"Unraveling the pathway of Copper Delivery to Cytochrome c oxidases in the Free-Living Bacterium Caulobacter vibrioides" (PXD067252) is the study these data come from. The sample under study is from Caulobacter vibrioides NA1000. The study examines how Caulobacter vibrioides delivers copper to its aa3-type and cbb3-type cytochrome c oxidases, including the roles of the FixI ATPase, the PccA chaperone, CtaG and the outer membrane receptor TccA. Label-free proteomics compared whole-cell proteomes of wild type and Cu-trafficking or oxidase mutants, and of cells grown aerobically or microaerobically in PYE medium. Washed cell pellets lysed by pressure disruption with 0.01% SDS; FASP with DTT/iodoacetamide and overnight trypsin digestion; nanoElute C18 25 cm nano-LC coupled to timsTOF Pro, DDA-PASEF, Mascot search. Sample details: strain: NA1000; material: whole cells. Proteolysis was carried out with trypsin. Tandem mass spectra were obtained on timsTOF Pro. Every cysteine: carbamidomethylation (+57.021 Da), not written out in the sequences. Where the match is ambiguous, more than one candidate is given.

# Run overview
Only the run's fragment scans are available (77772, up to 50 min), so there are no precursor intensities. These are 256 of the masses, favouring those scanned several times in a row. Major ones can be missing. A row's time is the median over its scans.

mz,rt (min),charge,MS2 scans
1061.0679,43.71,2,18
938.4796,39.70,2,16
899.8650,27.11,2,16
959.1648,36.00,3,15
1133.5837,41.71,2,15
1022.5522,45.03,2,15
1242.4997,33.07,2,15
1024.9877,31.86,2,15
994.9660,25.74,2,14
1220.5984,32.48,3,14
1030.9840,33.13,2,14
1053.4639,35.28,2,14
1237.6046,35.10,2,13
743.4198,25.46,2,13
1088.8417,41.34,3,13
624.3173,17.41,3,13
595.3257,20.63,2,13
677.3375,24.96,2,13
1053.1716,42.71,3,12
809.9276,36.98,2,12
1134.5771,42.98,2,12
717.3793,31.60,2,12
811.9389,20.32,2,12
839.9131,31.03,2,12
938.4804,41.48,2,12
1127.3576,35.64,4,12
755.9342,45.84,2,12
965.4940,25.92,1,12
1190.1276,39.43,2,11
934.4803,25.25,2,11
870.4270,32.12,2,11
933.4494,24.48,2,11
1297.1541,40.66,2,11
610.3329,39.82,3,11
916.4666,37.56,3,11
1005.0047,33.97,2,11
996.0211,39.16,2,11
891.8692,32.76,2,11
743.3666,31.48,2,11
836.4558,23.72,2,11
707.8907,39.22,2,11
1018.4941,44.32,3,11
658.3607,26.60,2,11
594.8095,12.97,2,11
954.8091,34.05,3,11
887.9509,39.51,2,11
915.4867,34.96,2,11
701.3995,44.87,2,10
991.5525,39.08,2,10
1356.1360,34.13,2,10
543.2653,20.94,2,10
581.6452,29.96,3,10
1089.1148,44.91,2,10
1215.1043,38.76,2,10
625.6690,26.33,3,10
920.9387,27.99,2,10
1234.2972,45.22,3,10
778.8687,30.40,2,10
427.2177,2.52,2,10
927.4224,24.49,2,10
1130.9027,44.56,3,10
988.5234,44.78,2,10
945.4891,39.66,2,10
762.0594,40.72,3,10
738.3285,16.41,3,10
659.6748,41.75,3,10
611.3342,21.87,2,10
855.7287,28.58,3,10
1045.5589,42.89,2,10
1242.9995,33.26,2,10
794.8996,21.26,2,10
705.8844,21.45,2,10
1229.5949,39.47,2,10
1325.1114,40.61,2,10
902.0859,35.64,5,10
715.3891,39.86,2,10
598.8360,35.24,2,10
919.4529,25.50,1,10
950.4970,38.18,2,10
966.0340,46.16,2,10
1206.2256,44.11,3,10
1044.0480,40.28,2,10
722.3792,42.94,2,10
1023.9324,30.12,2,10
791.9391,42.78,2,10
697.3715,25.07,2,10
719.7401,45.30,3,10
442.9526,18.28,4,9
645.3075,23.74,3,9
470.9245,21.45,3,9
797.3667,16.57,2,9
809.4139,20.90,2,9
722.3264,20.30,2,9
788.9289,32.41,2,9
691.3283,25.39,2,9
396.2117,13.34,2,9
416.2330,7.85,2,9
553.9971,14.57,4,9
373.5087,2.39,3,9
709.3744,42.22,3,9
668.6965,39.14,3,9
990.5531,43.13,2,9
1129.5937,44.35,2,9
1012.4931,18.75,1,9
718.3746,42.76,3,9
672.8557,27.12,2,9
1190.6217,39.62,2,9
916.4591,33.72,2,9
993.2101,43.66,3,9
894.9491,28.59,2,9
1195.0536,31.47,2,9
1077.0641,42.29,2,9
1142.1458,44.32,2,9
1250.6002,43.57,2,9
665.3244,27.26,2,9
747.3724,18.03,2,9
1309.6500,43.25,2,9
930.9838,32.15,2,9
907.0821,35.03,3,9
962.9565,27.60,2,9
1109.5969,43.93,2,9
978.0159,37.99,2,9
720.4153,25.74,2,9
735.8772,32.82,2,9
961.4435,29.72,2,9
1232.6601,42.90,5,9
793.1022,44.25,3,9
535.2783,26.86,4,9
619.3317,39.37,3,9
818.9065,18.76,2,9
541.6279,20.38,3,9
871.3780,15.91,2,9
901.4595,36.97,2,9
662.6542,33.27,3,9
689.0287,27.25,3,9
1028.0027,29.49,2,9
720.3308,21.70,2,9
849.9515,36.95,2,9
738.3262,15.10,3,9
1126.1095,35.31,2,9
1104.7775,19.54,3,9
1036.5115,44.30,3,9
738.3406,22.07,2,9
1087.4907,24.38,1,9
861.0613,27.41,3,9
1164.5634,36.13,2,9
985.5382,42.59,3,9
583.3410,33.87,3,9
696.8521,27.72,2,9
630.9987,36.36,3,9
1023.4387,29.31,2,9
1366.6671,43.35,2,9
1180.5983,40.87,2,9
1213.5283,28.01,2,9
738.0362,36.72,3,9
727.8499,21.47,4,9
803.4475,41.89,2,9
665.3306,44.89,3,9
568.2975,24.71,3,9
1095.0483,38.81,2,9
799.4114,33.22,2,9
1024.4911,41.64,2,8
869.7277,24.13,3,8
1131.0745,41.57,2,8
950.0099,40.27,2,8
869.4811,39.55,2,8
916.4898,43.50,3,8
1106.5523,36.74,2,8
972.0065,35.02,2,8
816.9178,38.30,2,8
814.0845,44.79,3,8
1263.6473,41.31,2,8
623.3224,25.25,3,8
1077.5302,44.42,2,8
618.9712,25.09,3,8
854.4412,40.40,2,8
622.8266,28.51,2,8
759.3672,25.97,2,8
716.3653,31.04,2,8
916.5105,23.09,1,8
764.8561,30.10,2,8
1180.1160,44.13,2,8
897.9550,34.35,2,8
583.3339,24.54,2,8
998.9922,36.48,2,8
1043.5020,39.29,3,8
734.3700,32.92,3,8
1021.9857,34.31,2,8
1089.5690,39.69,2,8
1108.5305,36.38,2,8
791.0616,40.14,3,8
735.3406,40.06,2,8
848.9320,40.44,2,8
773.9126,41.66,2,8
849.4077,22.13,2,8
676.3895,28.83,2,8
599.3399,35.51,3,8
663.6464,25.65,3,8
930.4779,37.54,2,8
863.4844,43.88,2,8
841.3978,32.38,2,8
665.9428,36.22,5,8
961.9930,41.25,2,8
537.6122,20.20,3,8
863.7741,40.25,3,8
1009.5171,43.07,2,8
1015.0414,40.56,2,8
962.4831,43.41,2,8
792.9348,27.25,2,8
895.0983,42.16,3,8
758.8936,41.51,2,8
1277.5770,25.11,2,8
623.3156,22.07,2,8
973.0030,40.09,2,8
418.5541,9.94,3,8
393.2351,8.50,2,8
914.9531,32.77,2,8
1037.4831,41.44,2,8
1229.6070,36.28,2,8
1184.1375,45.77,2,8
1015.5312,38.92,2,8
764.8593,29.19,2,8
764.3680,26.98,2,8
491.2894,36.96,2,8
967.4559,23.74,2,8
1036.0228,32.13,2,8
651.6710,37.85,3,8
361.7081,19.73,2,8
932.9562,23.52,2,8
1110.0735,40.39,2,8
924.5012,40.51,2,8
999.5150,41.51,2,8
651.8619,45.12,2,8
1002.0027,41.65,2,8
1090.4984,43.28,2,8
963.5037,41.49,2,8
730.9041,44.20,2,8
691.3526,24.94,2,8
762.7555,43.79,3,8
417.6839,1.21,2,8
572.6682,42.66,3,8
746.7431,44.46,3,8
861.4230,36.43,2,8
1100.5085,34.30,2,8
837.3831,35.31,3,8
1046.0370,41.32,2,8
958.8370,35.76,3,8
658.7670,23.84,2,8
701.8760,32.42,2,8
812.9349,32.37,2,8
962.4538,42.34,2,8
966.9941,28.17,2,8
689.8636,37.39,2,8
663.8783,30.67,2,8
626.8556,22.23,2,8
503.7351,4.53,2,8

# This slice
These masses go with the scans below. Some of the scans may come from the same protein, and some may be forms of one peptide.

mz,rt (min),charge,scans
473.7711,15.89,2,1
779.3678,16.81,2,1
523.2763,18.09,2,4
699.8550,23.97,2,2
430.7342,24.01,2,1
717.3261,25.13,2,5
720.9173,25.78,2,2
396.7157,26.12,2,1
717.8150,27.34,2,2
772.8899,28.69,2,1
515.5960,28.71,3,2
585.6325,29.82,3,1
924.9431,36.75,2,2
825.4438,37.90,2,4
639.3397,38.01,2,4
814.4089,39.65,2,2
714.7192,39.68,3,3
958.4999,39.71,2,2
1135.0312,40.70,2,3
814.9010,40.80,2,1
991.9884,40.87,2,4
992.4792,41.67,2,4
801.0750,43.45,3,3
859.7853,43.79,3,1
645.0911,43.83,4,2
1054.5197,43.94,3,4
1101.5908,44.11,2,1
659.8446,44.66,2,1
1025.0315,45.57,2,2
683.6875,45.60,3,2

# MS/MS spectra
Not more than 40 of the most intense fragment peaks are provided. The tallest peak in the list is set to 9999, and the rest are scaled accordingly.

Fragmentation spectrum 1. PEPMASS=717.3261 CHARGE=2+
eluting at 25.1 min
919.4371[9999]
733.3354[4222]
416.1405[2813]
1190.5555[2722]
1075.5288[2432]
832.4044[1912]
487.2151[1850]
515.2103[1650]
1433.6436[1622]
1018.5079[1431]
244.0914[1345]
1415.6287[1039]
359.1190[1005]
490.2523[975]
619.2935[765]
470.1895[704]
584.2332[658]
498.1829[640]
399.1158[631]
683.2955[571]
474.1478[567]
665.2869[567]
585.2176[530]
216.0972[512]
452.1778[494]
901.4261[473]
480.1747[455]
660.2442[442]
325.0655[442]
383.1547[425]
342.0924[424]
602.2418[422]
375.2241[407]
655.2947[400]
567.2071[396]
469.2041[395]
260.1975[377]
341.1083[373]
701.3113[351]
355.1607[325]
Peak labels: y2 = 260.1975; y3 = 375.2241; y4 = 490.2523; y5 = 619.2935; y6 = 733.3354; y7 = 832.4044; y8 = 919.4371; y9 = 1018.5079; y10 = 1075.5288; y11 = 1190.5555; b2 = 244.0914; b3 = 359.1190; b4 = 416.1405; b5 = 515.2103; b6 = 602.2418; b7 = 701.3113; y8-H2O = 901.4261; b3-H2O = 341.1083; b3-NH3 = 342.0924; b4-NH3 = 399.1158; b5-NH3 = 498.1829; b6-H2O = 584.2332; b6-NH3 = 585.2176; b7-H2O = 683.2955; a2 = 216.0972; a5 = 487.2151; precursor = 1433.6436; NEDD internal = 474.1478
Proposed sequence: NEDGVSVNEDDLK [very strong]

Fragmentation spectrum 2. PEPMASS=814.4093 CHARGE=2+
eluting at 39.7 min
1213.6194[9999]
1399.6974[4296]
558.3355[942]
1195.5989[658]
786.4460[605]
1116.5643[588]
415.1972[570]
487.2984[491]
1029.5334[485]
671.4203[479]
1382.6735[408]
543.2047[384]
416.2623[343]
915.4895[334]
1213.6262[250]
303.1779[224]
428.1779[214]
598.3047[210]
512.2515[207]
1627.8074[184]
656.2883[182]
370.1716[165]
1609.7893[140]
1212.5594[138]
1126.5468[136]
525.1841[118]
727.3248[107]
Peak labels: y2 = 303.1779; y3 = 416.2623; y4 = 487.2984; y5 = 558.3355; y6 = 671.4203; y7 = 786.4460; y8 = 915.4895; y9 = 1029.5334; y10 = 1116.5643; y11 = 1213.6194; y12 = 1399.6974; b3 = 415.1972; b4 = 512.2515; b11 = 1212.5594; y11-H2O = 1195.5989; y11-H2O²⁺ = 598.3047; y12-NH3 = 1382.6735; precursor = 1627.8074; PSNE internal = 428.1779; PSNED internal = 543.2047; PSNEDI internal = 656.2883
Proposed sequence: DIWPSNEDIAALQR [very strong]

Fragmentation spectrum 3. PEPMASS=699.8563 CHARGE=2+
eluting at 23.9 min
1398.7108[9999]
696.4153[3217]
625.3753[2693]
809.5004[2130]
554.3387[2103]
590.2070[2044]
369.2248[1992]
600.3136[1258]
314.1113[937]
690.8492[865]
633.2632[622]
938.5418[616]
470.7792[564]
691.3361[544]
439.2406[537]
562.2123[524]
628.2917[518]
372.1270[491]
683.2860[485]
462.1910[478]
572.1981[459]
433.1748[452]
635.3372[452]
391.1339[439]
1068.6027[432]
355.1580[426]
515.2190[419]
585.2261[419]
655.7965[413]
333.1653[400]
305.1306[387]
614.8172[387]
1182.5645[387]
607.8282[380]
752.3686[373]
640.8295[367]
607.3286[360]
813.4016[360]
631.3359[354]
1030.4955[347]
Peak labels: y3 = 369.2248; y5 = 554.3387; y6 = 625.3753; y7 = 696.4153; y8 = 809.5004; y9 = 938.5418; y12²⁺ = 635.3372; b5 = 590.2070; b10 = 1030.4955; b3-H2O = 314.1113; b5-H2O = 572.1981; precursor-H2O²⁺ = 690.8492; precursor-NH3²⁺ = 691.3361; precursor = 1398.7108
Proposed sequence: EAMEEIAAGKPPR [very strong]

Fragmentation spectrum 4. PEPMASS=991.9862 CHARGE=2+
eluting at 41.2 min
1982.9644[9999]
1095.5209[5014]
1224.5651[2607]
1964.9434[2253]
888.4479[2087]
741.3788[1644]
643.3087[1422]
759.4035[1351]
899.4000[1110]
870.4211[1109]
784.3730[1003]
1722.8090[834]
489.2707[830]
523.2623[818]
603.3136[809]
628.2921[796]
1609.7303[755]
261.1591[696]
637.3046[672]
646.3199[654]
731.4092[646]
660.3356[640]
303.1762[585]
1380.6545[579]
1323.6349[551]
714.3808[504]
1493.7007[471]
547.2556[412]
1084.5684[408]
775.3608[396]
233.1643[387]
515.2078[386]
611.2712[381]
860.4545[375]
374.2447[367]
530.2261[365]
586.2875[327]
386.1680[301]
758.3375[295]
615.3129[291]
Peak labels: y3 = 303.1762; y5 = 523.2623; y6 = 637.3046; y7 = 784.3730; y8 = 899.4000; y10 = 1095.5209; y11 = 1224.5651; y12 = 1323.6349; y13 = 1380.6545; y15 = 1609.7303; y16 = 1722.8090; b2 = 261.1591; b3 = 374.2447; b4 = 489.2707; b5 = 603.3136; b6 = 660.3356; b7 = 759.4035; b8 = 888.4479; b10 = 1084.5684; b5-NH3 = 586.2875; b6-NH3 = 643.3087; a2 = 233.1643; a7 = 731.4092; a8 = 860.4545; precursor = 1982.9644; DNGV internal = 386.1680
Proposed sequence: FLIDNGVEPVDFNGYGAR [very strong]

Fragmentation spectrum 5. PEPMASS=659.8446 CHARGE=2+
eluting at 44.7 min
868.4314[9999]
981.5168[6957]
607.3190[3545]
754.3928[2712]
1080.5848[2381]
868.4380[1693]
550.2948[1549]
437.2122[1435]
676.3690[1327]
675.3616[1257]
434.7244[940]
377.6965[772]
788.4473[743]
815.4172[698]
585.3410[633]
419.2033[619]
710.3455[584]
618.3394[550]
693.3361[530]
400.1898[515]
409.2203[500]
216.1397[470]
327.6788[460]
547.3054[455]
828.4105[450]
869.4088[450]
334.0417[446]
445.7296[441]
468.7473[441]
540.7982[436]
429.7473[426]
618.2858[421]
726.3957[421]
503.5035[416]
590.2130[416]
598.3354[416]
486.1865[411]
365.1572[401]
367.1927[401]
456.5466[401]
Peak labels: b4 = 437.2122; b5 = 550.2948; b6 = 607.3190; b7 = 754.3928; b7²⁺ = 377.6965; b8 = 868.4314; b8²⁺ = 434.7244; b9 = 981.5168; b10 = 1080.5848; b10²⁺ = 540.7982; b4-H2O = 419.2033; a4 = 409.2203; a7 = 726.3957
Proposed sequence: HLDALGFNLVGY [very strong]

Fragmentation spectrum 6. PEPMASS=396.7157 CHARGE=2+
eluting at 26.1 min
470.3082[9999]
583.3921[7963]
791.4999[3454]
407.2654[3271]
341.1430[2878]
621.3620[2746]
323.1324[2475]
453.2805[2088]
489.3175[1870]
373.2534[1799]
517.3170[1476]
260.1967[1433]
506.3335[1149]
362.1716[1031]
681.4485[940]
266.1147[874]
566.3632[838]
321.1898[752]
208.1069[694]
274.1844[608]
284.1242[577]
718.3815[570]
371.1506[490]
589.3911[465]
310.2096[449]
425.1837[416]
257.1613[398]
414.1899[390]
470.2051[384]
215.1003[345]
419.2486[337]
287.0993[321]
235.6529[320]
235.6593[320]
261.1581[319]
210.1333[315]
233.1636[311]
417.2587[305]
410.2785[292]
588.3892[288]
Peak labels: y2 = 260.1967; y3 = 407.2654; y4 = 506.3335; y5 = 621.3620; b3 = 287.0993; y6-NH3 = 718.3815
Proposed sequence: GNDVFLK [very strong]

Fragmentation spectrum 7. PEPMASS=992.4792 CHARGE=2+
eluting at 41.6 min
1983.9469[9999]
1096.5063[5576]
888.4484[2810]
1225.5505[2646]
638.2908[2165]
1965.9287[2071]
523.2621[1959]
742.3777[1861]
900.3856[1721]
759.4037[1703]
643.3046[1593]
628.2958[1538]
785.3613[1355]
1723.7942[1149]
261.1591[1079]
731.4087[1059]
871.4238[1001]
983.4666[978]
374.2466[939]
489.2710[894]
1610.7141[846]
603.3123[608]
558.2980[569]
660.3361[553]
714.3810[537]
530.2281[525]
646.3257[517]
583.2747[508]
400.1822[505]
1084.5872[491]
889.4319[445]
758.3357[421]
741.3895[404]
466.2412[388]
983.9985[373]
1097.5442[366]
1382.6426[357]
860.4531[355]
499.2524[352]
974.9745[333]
Compared with scan 4, the neutral mass is about 0.99 Da heavier. The peaks in common include scan 4's b2, b3, b4, b5, b6, b7, b8 and y5. Shifted by that mass: that scan's y6 to 638.2908, y7 to 785.3613, y8 to 900.3856, y10 to 1096.5063, y11 to 1225.5505.
Peak labels: y4 = 466.2412; y5 = 523.2621; y6 = 638.2908; y7 = 785.3613; y8 = 900.3856; y10 = 1096.5063; y11 = 1225.5505; y15 = 1610.7141; y16 = 1723.7942; b2 = 261.1591; b3 = 374.2466; b4 = 489.2710; b5 = 603.3123; b6 = 660.3361; b7 = 759.4037; b8 = 888.4484; b6-NH3 = 643.3046; b7-H2O = 741.3895; b7-NH3 = 742.3777; b8-NH3 = 871.4238; a7 = 731.4087; a8 = 860.4531; precursor-H2O²⁺ = 983.4666; precursor = 1983.9469; IDNG internal = 400.1822
Proposed sequence: FLIDNGVEPVDFN[+0.9840]GYGAR [very strong]

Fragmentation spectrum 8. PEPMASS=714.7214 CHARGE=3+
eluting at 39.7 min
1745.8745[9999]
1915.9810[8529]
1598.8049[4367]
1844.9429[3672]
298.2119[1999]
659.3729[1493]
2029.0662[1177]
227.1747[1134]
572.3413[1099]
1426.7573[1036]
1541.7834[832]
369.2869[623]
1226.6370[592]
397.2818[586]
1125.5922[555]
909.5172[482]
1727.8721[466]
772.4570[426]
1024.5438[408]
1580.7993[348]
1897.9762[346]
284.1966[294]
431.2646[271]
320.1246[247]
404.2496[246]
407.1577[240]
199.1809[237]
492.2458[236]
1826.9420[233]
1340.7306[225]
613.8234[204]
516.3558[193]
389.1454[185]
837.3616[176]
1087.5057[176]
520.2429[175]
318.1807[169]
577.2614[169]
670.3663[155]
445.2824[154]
Peak labels: y4 = 404.2496; y6 = 572.3413; y7 = 659.3729; y8 = 772.4570; y9 = 909.5172; y10 = 1024.5438; y11 = 1125.5922; y12 = 1226.6370; y12²⁺ = 613.8234; y13²⁺ = 670.3663; y14 = 1426.7573; y15 = 1541.7834; y16 = 1598.8049; y17 = 1745.8745; y18 = 1844.9429; y19 = 1915.9810; y20 = 2029.0662; b2 = 227.1747; b3 = 298.2119; b4 = 397.2818; y16-H2O = 1580.7993; y17-H2O = 1727.8721; y18-H2O = 1826.9420; y19-H2O = 1897.9762; a2 = 199.1809; a4 = 369.2869; LAV internal = 284.1966; AVF internal = 318.1807; FGD internal = 320.1246; FGDS internal = 407.1577; LAVF internal = 431.2646
Proposed sequence: ILAVFGDSITTDHISPAGSIK [very strong]

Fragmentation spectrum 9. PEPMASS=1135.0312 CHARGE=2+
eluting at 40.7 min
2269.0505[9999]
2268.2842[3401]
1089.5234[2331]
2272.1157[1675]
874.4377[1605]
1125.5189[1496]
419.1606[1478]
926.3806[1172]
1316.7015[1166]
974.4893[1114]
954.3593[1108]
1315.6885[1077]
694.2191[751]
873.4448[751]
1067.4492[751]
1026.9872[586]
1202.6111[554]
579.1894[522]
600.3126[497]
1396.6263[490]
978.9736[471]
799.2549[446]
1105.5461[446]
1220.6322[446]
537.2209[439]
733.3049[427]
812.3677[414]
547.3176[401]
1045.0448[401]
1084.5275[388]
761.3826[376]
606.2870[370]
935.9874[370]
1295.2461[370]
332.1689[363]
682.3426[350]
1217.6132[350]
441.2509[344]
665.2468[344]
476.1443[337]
Peak labels: y5 = 547.3176; y9 = 873.4448; y10 = 974.4893; y11 = 1089.5234; y12 = 1202.6111; y13 = 1315.6885; b4 = 419.1606; b5 = 579.1894; b6 = 694.2191; b8 = 954.3593; b9 = 1067.4492; b12 = 1396.6263; a8 = 926.3806; precursor = 2269.0505; AECD internal = 476.1443; y13 iso1 = 1316.7015
Proposed sequence: AM[+15.9949]AECDFILIDTPGGDSAITR [strong]

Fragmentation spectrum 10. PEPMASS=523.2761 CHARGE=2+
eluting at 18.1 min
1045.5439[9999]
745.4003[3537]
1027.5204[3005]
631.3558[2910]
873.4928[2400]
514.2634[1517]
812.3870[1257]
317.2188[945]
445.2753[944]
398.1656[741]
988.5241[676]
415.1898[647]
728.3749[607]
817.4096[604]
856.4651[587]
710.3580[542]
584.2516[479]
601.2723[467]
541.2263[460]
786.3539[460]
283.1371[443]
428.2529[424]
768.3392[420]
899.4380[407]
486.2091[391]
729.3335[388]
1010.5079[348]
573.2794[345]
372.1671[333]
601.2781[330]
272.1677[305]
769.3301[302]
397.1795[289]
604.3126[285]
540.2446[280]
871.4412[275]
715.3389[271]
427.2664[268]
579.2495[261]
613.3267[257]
Peak labels: y3 = 317.2188; y4 = 445.2753; y5 = 631.3558; y6 = 745.4003; y7 = 873.4928; y8 = 988.5241; b4 = 415.1898; b5 = 601.2723; b6 = 729.3335; b7 = 786.3539; b8 = 899.4380; y4-H2O = 427.2664; y4-NH3 = 428.2529; y6-NH3 = 728.3749; y7-NH3 = 856.4651; b3-H2O = 283.1371; b4-H2O = 397.1795; b4-NH3 = 398.1656; b5-NH3 = 584.2516; b7-H2O = 768.3392; b7-NH3 = 769.3301; a5 = 573.2794; a8 = 871.4412; precursor-H2O²⁺ = 514.2634; precursor = 1045.5439; WQG internal = 372.1671; NWQG internal = 486.2091
Proposed sequence: GDKNWQGIK [very strong]

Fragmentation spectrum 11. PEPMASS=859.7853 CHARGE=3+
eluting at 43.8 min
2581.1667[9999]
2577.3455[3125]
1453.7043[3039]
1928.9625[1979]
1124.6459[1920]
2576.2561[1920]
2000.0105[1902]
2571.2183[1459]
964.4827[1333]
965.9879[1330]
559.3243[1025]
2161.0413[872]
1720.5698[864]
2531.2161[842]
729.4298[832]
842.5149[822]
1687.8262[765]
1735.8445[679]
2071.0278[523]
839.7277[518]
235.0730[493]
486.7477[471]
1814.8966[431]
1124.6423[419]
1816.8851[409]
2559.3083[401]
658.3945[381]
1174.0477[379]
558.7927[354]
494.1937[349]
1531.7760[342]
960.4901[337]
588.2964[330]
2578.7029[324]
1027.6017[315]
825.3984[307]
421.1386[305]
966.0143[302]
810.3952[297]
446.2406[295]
Peak labels: y4 = 446.2406; y5 = 559.3243; y6 = 658.3945; y7 = 729.4298; y8 = 842.5149; y10 = 1027.6017; y11 = 1124.6423; b14 = 1453.7043; b17 = 1735.8445; b19²⁺ = 960.4901; b11-H2O²⁺ = 558.7927; precursor = 2577.3455
Proposed sequence: KHPNVEALASSGFDPNALAVLAEAR [strong]

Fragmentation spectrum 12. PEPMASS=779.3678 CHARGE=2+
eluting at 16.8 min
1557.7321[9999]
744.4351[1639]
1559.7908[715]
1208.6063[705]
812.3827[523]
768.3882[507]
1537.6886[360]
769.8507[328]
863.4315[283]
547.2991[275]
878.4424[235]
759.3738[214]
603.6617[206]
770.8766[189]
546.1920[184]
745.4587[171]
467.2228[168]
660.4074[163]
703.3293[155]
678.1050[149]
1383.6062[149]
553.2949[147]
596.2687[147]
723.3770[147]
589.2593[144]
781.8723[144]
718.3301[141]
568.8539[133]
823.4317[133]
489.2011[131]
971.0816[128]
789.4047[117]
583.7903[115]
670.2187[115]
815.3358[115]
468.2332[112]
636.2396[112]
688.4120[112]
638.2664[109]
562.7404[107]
Peak labels: y3 = 467.2228; y4 = 596.2687; y8²⁺ = 547.2991; y9 = 1208.6063; b11 = 1383.6062; y6-NH3 = 863.4315; precursor = 1557.7321
Proposed sequence: AYDDNVKREYER [strong]

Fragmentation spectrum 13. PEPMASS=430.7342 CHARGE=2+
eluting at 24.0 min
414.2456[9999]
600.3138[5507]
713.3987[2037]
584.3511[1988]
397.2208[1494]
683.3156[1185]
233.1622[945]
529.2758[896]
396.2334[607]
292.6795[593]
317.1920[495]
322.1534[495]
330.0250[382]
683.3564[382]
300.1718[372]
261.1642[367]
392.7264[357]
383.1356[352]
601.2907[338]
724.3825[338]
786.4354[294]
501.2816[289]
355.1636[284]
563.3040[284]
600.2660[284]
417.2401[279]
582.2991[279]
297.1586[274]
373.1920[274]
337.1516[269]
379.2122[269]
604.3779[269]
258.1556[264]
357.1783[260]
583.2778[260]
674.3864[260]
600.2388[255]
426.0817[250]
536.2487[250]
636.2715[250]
Peak labels: y3 = 317.1920; y4 = 414.2456; y5 = 529.2758; y6 = 600.3138; y7 = 713.3987; b2 = 261.1642; y3-NH3 = 300.1718; y4-NH3 = 397.2208; y6-H2O = 582.2991; y6-NH3 = 583.2778; a2 = 233.1622; ADPA internal = 355.1636
Proposed sequence: FIADPAAR [very strong]

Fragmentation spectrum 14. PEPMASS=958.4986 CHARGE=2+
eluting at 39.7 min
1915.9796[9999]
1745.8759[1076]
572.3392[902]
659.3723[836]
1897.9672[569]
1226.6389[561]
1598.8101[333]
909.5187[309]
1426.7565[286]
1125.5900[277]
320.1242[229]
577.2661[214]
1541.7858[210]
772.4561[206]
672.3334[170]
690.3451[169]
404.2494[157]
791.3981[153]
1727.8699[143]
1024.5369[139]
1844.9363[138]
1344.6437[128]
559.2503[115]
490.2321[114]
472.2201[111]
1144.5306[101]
Against scan 8, this peptide measures about 226.16 Da lighter. The peaks in common include scan 8's y10, y11, y12, y14, y15, y16, y17 and y18.
Peak labels: y4 = 404.2494; y6 = 572.3392; y7 = 659.3723; y8 = 772.4561; y9 = 909.5187; y10 = 1024.5369; y11 = 1125.5900; y12 = 1226.6389; y14 = 1426.7565; y15 = 1541.7858; y16 = 1598.8101; y17 = 1745.8759; y18 = 1844.9363; b5 = 490.2321; b6 = 577.2661; b7 = 690.3451; b8 = 791.3981; b11 = 1144.5306; b13 = 1344.6437; y17-H2O = 1727.8699; b5-H2O = 472.2201; b6-H2O = 559.2503; b7-H2O = 672.3334; precursor = 1915.9796; FGD internal = 320.1242
Proposed sequence: AVFGDSITTDHISPAGSIK [very strong]

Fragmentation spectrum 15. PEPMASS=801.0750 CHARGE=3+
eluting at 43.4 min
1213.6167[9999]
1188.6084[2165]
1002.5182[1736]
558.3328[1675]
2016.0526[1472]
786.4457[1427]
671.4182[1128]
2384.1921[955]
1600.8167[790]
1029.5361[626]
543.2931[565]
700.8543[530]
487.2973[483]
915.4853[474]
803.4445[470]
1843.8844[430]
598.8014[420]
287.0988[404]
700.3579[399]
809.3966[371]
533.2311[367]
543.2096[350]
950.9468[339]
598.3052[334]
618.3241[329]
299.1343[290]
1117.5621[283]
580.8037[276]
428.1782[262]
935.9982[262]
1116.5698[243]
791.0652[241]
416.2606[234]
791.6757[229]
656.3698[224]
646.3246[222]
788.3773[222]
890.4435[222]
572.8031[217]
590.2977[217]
Compared with scan 2, this peptide measures about 773.40 Da heavier. Recurring here: that scan's y4, y5, y6, y7, y8, y9, y10 and y11. Moved by the same mass: scan 2's b3 to 1188.6084 (b10 here).
Peak labels: y3 = 416.2606; y4 = 487.2973; y5 = 558.3328; y6 = 671.4182; y7 = 786.4457; y8 = 915.4853; y9 = 1029.5361; y10 = 1116.5698; y11 = 1213.6167; y12²⁺ = 700.3579; y17 = 2016.0526; b3 = 287.0988; b5 = 533.2311; b6 = 646.3246; b9 = 1002.5182; b10 = 1188.6084; b16 = 1843.8844; y11-H2O²⁺ = 598.3052; y11-NH3²⁺ = 598.8014; a6 = 618.3241; PSN internal = 299.1343; PSNE internal = 428.1782; KDIW internal = 543.2931; y12²⁺ iso1 = 700.8543
Proposed sequence: GNDVFLKDIWPSNEDIAALQR [very strong]

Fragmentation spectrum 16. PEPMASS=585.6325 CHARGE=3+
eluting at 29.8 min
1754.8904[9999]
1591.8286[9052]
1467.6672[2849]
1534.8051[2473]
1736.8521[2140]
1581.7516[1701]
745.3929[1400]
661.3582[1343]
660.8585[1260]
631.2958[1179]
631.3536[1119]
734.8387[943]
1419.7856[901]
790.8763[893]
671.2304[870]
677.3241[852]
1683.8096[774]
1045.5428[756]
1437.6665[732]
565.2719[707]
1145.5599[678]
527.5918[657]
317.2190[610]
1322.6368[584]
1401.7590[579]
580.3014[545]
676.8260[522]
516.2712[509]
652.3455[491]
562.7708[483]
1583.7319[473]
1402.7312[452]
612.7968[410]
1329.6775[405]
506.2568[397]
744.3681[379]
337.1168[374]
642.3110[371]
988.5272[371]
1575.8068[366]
Against scan 10, this peptide measures about 709.34 Da heavier. Shared peaks include that scan's y3, y5, y6 and y8.
Peak labels: y3 = 317.2190; y5 = 631.3536; y6 = 745.3929; y8 = 988.5272; y9 = 1045.5428; y11²⁺ = 660.8585; y12 = 1419.7856; y13 = 1534.8051; y14 = 1591.8286; b10²⁺ = 562.7708; y11-NH3²⁺ = 652.3455; y12-H2O = 1401.7590; y12-NH3 = 1402.7312; precursor = 1754.8904; y11²⁺ iso1 = 661.3582
Proposed sequence: YGDVFKGDKNWQGIK [very strong]

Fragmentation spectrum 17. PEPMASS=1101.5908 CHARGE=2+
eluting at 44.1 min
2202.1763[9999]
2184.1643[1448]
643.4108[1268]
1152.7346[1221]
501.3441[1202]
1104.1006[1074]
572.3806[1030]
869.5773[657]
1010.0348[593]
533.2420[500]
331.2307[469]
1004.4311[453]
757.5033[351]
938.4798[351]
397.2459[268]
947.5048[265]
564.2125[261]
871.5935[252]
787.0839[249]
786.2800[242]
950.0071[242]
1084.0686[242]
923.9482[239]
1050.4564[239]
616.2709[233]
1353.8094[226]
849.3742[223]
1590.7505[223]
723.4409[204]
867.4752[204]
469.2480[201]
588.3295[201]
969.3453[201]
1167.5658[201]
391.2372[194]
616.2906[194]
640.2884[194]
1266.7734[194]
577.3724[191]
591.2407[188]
Peak labels: y3 = 331.2307; y5 = 501.3441; y6 = 572.3806; y7 = 643.4108; y9 = 869.5773; y12 = 1152.7346; y13 = 1266.7734; y14 = 1353.8094; b5 = 533.2420; b8 = 849.3742; b10 = 1050.4564; y19-H2O²⁺ = 950.0071; b6-H2O = 616.2709; precursor = 2202.1763; PSVL internal = 397.2459
Proposed sequence: AITSCTNTSNPSVLIAAGLLAK [strong]

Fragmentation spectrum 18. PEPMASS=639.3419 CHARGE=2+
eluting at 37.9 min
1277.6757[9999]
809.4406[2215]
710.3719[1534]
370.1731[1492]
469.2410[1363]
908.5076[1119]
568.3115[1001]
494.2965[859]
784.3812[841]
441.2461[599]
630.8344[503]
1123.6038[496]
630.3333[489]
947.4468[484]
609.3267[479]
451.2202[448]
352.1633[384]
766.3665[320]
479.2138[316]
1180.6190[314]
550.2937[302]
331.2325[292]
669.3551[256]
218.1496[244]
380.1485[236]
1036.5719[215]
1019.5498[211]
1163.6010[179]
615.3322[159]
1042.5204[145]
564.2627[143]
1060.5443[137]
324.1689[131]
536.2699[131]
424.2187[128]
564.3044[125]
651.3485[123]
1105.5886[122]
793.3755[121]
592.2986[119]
Peak labels: y2 = 218.1496; y3 = 331.2325; y4 = 494.2965; y5 = 609.3267; y6 = 710.3719; y7 = 809.4406; y8 = 908.5076; y9 = 1036.5719; y10 = 1123.6038; y11 = 1180.6190; b4 = 370.1731; b5 = 469.2410; b6 = 568.3115; b7 = 669.3551; b8 = 784.3812; b9 = 947.4468; b10 = 1060.5443; y5-NH3 = 592.2986; y9-NH3 = 1019.5498; y10-H2O = 1105.5886; y11-NH3 = 1163.6010; b4-H2O = 352.1633; b6-H2O = 550.2937; b7-H2O = 651.3485; b8-H2O = 766.3665; b10-H2O = 1042.5204; a5 = 441.2461; precursor-H2O²⁺ = 630.3333; precursor-NH3²⁺ = 630.8344; precursor = 1277.6757; TDY internal = 380.1485; VTDY internal = 479.2138
Proposed sequence: PGSQVVTDYLAK [very strong]

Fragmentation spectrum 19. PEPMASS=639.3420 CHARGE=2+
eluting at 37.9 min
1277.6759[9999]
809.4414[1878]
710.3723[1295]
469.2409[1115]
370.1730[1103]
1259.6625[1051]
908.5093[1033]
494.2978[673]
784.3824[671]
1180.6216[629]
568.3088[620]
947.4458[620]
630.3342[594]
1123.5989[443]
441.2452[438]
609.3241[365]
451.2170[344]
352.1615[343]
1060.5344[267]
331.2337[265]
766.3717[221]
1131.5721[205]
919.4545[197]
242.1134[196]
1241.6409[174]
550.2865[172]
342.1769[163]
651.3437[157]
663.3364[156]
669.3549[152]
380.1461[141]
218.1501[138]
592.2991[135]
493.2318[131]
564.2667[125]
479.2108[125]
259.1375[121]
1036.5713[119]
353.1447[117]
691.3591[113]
The same precursor as scan 18 and at about the same time. Recurring here: scan 18's y4, y5, y6, y7, y8, y9, y10 and y11.
Peak labels: y2 = 218.1501; y3 = 331.2337; y4 = 494.2978; y5 = 609.3241; y6 = 710.3723; y7 = 809.4414; y8 = 908.5093; y9 = 1036.5713; y10 = 1123.5989; y11 = 1180.6216; b3 = 242.1134; b4 = 370.1730; b5 = 469.2409; b6 = 568.3088; b7 = 669.3549; b8 = 784.3824; b9 = 947.4458; b10 = 1060.5344; b11 = 1131.5721; y5-NH3 = 592.2991; b4-H2O = 352.1615; b4-NH3 = 353.1447; b7-H2O = 651.3437; b8-H2O = 766.3717; a4 = 342.1769; a5 = 441.2452; a9 = 919.4545; precursor-H2O²⁺ = 630.3342; precursor = 1277.6759; TDY internal = 380.1461; VTDY internal = 479.2108; TDYL internal = 493.2318
Proposed sequence: PGSQVVTDYLAK [very strong]

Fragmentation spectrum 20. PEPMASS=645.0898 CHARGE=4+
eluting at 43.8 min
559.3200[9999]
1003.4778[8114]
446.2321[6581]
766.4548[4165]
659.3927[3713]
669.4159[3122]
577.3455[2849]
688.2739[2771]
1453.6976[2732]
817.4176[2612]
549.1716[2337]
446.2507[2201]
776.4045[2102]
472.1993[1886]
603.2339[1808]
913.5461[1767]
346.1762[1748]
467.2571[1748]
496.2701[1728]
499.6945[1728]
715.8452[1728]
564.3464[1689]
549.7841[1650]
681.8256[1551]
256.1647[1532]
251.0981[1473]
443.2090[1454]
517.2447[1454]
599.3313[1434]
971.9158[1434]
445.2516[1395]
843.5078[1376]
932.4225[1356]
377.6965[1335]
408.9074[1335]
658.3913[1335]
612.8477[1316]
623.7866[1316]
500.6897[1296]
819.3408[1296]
Same neutral mass as scan 11, at another charge and at about the same time. Recurring here: that scan's b14, y4, y5 and y6.
Peak labels: y4 = 446.2321; y5 = 559.3200; y6 = 658.3913; y9 = 913.5461; b7 = 776.4045; b8²⁺ = 445.2516; b14 = 1453.6976; ALA internal = 256.1647
Proposed sequence: KHPNVEALASSGFDPNALAVLAEAR [strong]

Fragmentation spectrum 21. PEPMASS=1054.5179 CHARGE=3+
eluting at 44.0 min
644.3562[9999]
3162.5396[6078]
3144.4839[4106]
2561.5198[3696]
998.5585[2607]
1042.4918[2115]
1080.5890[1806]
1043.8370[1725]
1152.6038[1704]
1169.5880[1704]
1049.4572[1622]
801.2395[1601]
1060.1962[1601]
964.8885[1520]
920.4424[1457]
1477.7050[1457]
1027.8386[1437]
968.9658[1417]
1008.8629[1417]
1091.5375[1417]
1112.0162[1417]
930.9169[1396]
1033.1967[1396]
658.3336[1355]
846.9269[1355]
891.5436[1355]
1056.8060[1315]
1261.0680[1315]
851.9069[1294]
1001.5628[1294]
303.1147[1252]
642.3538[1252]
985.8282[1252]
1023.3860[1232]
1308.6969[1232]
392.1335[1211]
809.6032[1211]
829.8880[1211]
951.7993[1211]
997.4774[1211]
Peak labels: y6 = 644.3562; y10 = 998.5585; b10 = 1080.5890; y12-NH3 = 1152.6038; b16-NH3²⁺ = 851.9069
Proposed sequence: HLDALGFNLVGYGCTTCIGNSGPLPEAISK [weak]

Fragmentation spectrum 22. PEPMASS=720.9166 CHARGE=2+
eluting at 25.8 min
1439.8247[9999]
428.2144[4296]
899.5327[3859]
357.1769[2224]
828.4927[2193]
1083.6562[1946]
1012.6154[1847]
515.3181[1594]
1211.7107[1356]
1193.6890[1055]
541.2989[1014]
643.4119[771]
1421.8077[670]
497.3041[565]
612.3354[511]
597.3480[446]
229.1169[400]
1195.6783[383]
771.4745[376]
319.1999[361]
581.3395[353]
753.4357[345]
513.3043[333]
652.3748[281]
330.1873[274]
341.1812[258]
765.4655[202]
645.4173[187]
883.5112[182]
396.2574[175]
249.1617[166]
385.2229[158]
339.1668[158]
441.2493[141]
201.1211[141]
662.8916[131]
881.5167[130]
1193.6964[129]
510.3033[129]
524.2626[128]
Peak labels: y3 = 319.1999; y5 = 515.3181; y6 = 643.4119; y7 = 771.4745; y8 = 828.4927; y9 = 899.5327; y10 = 1012.6154; y11 = 1083.6562; y12 = 1211.7107; b2 = 229.1169; b3 = 357.1769; b4 = 428.2144; b5 = 541.2989; b6 = 612.3354; y5-H2O = 497.3041; y9-H2O = 881.5167; y12-H2O = 1193.6964; y12-H2O²⁺ = 597.3480; b3-H2O = 339.1668; a2 = 201.1211; a5 = 513.3043; precursor = 1439.8247; AGQK internal = 385.2229; KPVA internal = 396.2574
Proposed sequence: DLQAIAGQKPVATK via the M+1 peak [strong]

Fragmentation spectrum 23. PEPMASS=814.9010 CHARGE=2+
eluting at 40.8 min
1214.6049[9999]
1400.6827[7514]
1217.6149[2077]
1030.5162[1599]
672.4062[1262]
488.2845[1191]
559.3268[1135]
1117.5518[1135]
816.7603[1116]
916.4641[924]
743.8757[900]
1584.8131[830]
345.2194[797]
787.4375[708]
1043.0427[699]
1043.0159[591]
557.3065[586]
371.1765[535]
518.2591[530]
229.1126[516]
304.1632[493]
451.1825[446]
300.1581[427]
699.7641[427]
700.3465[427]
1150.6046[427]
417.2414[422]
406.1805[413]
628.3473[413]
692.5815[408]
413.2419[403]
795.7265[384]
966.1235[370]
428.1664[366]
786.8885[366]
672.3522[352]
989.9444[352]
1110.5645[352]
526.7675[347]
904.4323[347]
Against scan 2, the neutral mass is about 0.98 Da heavier. Shifted by that mass: that scan's y2 to 304.1632, y3 to 417.2414, y4 to 488.2845, y5 to 559.3268, y6 to 672.4062.
Peak labels: y2 = 304.1632; y3 = 417.2414; y4 = 488.2845; y5 = 559.3268; y6 = 672.4062; y7 = 787.4375; y8 = 916.4641; y9 = 1030.5162; y10 = 1117.5518; y11 = 1214.6049; y12 = 1400.6827; DIA internal = 300.1581
Proposed sequence: DIWPSNEDIAALQ[+0.9840]R [very strong]

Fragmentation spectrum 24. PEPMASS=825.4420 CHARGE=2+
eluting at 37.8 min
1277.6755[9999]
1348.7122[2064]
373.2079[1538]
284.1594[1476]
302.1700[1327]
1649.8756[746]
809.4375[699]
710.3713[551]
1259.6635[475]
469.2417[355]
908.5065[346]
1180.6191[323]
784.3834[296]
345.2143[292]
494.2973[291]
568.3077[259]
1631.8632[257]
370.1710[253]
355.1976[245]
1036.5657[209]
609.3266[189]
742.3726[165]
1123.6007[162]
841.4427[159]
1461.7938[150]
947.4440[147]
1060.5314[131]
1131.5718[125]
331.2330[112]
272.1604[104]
Relative to scan 19, this peptide measures about 372.20 Da heavier. Shared peaks include that scan's y4, y5, y6, y7, y8, y9, y10 and y11. Moved by the same mass: scan 19's b4 to 742.3726 (b8 here), b5 to 841.4427 (b9 here).
Peak labels: y3 = 331.2330; y4 = 494.2973; y5 = 609.3266; y6 = 710.3713; y7 = 809.4375; y8 = 908.5065; y9 = 1036.5657; y10 = 1123.6007; y11 = 1180.6191; y12 = 1277.6755; y13 = 1348.7122; y14 = 1461.7938; b3 = 302.1700; b4 = 373.2079; b8 = 742.3726; b9 = 841.4427; y12-H2O = 1259.6635; b3-H2O = 284.1594; b4-H2O = 355.1976; a4 = 345.2143; precursor = 1649.8756; SLA internal = 272.1604; PGSQ internal = 370.1710; PGSQV internal = 469.2417; PGSQVV internal = 568.3077
Proposed sequence: TSLAPGSQVVTDYLAK [very strong]

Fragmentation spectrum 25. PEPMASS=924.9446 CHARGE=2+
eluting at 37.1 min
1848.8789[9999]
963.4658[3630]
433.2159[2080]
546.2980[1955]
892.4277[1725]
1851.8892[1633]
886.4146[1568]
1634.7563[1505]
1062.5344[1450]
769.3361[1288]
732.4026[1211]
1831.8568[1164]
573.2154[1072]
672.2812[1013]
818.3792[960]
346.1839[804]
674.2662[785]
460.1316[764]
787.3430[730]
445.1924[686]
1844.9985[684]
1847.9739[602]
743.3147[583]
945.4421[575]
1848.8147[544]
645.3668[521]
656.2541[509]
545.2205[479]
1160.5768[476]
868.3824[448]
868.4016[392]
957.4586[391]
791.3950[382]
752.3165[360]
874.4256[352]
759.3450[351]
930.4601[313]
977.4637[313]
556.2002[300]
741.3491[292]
Peak labels: y3 = 346.1839; y4 = 433.2159; y5 = 546.2980; y6 = 645.3668; y7 = 732.4026; y8 = 892.4277; y9 = 963.4658; y10 = 1062.5344; y15 = 1634.7563; y16²⁺ = 874.4256; b4 = 445.1924; b6 = 674.2662; b7 = 787.3430; b8 = 886.4146; b9 = 957.4586; y9-H2O = 945.4421; b6-H2O = 656.2541; b7-H2O = 769.3361; b8-H2O = 868.4016; precursor = 1848.8789; N[+0.9840]DND internal = 460.1316
Proposed sequence: TIN[+0.9840]DNDLVACSVLSGNR [strong]

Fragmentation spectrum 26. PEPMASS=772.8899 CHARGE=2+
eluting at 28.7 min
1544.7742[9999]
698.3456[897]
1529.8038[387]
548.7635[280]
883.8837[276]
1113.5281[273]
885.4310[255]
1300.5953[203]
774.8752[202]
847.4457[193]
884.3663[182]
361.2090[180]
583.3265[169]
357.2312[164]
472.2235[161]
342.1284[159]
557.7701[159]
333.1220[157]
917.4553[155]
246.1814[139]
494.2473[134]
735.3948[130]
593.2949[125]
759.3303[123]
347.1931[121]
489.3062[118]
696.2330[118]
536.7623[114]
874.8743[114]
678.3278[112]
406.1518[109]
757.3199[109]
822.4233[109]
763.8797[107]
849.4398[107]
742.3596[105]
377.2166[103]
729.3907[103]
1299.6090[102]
Peak labels: y2 = 246.1814; y3 = 361.2090; y7 = 847.4457; y12²⁺ = 729.3907; b3 = 357.2312; b5 = 583.3265; b6 = 698.3456; b9 = 1113.5281; b11 = 1299.6090; b9-NH3²⁺ = 548.7635; precursor-H2O²⁺ = 763.8797; precursor = 1544.7742
Proposed sequence: SRLPEDWTQADVK [strong]

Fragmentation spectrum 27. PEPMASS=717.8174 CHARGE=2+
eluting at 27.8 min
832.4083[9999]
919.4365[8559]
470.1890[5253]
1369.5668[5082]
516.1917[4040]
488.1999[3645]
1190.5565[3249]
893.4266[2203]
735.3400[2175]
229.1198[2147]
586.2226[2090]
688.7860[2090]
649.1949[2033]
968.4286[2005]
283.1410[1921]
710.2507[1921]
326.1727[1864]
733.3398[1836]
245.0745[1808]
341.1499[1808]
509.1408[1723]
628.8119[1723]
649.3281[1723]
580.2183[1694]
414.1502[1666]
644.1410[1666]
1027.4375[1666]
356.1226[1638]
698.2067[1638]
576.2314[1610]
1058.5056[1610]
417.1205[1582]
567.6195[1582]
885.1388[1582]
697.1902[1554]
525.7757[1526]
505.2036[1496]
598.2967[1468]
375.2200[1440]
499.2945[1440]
Relative to scan 1, the neutral mass is about 0.98 Da heavier. Shared peaks include scan 1's y3, y6, y7, y8 and y11. Shifted by that mass: that scan's b2 to 245.0745, b4 to 417.1205, b5 to 516.1917.
Peak labels: y3 = 375.2200; y6 = 733.3398; y7 = 832.4083; y8 = 919.4365; y11 = 1190.5565; b2 = 245.0745; b4 = 417.1205; b5 = 516.1917; y10-NH3 = 1058.5056; a5 = 488.1999
Proposed sequence: N[+0.9840]EDGVSVNEDDLK [very strong]

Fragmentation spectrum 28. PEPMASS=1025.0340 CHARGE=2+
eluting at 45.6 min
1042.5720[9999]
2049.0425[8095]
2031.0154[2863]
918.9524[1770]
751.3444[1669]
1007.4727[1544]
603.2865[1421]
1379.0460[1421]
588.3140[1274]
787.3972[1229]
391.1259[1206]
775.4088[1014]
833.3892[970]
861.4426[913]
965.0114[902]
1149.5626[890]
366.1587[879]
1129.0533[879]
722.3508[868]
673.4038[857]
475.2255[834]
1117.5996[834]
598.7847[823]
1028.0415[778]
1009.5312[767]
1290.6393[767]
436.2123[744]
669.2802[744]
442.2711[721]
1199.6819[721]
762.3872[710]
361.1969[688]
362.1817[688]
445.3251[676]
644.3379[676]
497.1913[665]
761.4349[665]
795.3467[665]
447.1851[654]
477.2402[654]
Peak labels: y7 = 775.4088; y10 = 1042.5720; y17²⁺ = 918.9524; b5 = 603.2865; b9 = 1007.4727; b7-CH4SO = 787.3972; b7-H2O = 833.3892; precursor = 2049.0425; M[+15.9949]QD internal = 391.1259
Proposed sequence: VLM[+15.9949]QDFTGVPAVVDLAAMR [weak]

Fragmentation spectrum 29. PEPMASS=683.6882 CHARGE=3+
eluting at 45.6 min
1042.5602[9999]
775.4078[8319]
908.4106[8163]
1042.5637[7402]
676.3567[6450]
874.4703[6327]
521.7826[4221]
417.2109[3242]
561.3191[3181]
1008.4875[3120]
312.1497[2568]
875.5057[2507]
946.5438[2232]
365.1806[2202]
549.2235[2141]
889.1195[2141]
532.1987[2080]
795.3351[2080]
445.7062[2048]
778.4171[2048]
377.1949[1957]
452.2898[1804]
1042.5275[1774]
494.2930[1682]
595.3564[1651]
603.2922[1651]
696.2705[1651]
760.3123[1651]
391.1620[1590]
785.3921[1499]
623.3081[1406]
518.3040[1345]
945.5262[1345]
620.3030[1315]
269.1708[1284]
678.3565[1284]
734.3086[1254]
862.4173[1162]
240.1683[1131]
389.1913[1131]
Peak labels: y3 = 377.1949; y5 = 561.3191; y6 = 676.3567; y7 = 775.4078; y8 = 874.4703; y9 = 945.5262; y10 = 1042.5637; y10²⁺ = 521.7826; b5 = 603.2922; b8 = 908.4106; QDF internal = 391.1620
Proposed sequence: VLM[+15.9949]QDFTGVPAVVDLAAMR [very strong]

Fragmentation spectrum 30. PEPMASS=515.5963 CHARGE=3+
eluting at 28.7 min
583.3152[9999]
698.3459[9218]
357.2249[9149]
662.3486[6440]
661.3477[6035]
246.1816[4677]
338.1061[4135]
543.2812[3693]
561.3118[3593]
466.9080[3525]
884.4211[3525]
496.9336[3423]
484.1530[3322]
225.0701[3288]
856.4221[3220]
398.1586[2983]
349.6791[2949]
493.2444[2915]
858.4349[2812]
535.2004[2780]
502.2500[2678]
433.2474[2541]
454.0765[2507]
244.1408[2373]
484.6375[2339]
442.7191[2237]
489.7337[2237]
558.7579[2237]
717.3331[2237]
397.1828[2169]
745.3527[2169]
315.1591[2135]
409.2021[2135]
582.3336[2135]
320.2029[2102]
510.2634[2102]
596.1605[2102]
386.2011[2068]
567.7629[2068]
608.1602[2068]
Same neutral mass as scan 26, in a different charge state and at about the same time. The peaks in common include that scan's b3, b5, b6 and y2.
Peak labels: y2 = 246.1816; y6 = 661.3477; b2 = 244.1408; b3 = 357.2249; b5 = 583.3152; b6 = 698.3459; b6²⁺ = 349.6791; b7 = 884.4211; b7²⁺ = 442.7191; b8²⁺ = 493.2444; y5-NH3 = 543.2812
Proposed sequence: SRLPEDWTQADVK [very strong]

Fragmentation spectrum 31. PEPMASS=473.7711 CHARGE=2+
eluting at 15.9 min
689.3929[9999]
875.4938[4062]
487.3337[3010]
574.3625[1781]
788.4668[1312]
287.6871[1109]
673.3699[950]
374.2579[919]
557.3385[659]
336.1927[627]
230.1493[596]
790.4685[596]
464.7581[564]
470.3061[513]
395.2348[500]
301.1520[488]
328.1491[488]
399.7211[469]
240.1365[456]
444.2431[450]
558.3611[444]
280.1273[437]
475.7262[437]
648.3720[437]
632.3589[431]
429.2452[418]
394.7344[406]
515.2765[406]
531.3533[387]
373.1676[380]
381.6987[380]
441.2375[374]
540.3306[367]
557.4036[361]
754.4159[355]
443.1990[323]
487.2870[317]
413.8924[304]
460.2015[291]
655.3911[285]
Peak labels: y4 = 487.3337; y5 = 574.3625; y5²⁺ = 287.6871; y6 = 689.3929; y7 = 788.4668; y7²⁺ = 394.7344; y8 = 875.4938; b4 = 373.1676; b5 = 460.2015; y4-NH3 = 470.3061; y5-NH3 = 557.3385; y6-H2O²⁺ = 336.1927; y8-H2O²⁺ = 429.2452; b3-H2O = 240.1365; b8-H2O = 754.4159; a3 = 230.1493; precursor-H2O²⁺ = 464.7581; DSLK internal = 444.2431
Proposed sequence: ASVDSLKAR [very strong]

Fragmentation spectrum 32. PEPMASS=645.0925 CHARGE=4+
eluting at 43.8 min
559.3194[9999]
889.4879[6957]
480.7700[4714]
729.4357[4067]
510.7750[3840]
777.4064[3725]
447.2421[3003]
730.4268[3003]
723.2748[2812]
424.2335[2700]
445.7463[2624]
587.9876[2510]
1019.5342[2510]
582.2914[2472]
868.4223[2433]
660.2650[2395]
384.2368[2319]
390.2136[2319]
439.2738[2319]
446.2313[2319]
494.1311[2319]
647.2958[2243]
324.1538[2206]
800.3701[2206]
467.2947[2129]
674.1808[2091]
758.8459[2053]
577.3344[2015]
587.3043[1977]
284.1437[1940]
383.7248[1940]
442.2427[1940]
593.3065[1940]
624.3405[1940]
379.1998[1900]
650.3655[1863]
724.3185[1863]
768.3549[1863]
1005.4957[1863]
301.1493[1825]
Same neutral mass as scan 11, at another charge and at about the same time. Shared peaks include that scan's y4, y5 and y7.
Peak labels: y4 = 446.2313; y5 = 559.3194; y7 = 729.4357; b8 = 889.4879; b9²⁺ = 480.7700; b17²⁺ = 868.4223; b12-H2O²⁺ = 587.3043
Proposed sequence: KHPNVEALASSGFDPNALAVLAEAR [strong]

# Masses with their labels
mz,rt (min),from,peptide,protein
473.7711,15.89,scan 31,ASVDSLKAR,acnA
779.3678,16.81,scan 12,AYDDNVKREYER,acnA
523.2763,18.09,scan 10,GDKNWQGIK,acnA
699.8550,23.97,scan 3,EAMEEIAAGKPPR,Phytoene/squalene synthase family protein (A0A0H3CB12)
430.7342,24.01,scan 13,FIADPAAR,Phytoene/squalene synthase family protein (A0A0H3CB12)
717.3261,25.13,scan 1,NEDGVSVNEDDLK,acnA
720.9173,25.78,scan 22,DLQAIAGQKPVATK via the M+1 peak,rplE
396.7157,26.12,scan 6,GNDVFLK,acnA
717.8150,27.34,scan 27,N[+0.9840]EDGVSVNEDDLK,acnA
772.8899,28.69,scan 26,SRLPEDWTQADVK,Phytoene/squalene synthase family protein (A0A0H3CB12)
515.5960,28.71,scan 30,SRLPEDWTQADVK,Phytoene/squalene synthase family protein (A0A0H3CB12)
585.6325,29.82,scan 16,YGDVFKGDKNWQGIK,acnA
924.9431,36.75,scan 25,TIN[+0.9840]DNDLVACSVLSGNR,acnA
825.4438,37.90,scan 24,TSLAPGSQVVTDYLAK,acnA
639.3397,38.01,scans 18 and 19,PGSQVVTDYLAK,acnA
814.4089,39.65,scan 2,DIWPSNEDIAALQR,acnA
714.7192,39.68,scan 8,ILAVFGDSITTDHISPAGSIK,acnA
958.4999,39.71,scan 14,AVFGDSITTDHISPAGSIK,acnA
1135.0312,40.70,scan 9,AM[+15.9949]AECDFILIDTPGGDSAITR,mipZ
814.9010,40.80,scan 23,DIWPSNEDIAALQ[+0.9840]R,acnA
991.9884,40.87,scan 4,FLIDNGVEPVDFNGYGAR,acnA
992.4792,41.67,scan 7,FLIDNGVEPVDFN[+0.9840]GYGAR,acnA
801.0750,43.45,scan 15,GNDVFLKDIWPSNEDIAALQR,acnA
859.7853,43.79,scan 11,KHPNVEALASSGFDPNALAVLAEAR,Phytoene/squalene synthase family protein (A0A0H3CB12)
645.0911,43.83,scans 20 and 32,KHPNVEALASSGFDPNALAVLAEAR,Phytoene/squalene synthase family protein (A0A0H3CB12)
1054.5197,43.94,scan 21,HLDALGFNLVGYGCTTCIGNSGPLPEAISK (uncertain),"acnA, if the peptide is right"
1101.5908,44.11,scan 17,AITSCTNTSNPSVLIAAGLLAK,acnA
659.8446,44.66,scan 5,HLDALGFNLVGY,acnA
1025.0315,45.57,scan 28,VLM[+15.9949]QDFTGVPAVVDLAAMR (uncertain),"acnA, if the peptide is right"
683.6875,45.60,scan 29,VLM[+15.9949]QDFTGVPAVVDLAAMR,acnA

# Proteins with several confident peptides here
- Scans 1, 2, 4, 5, 6, 7, 8, 10, 12, 14, 15, 16, 17, 18, 19, 23, 24, 25, 27, 29 and 31: 17 peptides of Aconitate hydratase (acnA, A0A0H3CE29). These scans cover residues 2-10, 53-65, 88-106, 143-154, 432-453, 468-483, 489-500, 519-535, 580-600, 612-626, 666-686 and 694-711 of its 895 residues. Scans 21 and 28 may belong here too.
- Scans 3, 11, 13, 20, 26, 30 and 32: 4 peptides of Phytoene/squalene synthase family protein (CCNA_02066, A0A0H3CB12). These scans cover residues 24-31, 66-103 and 167-179 of its 237 residues.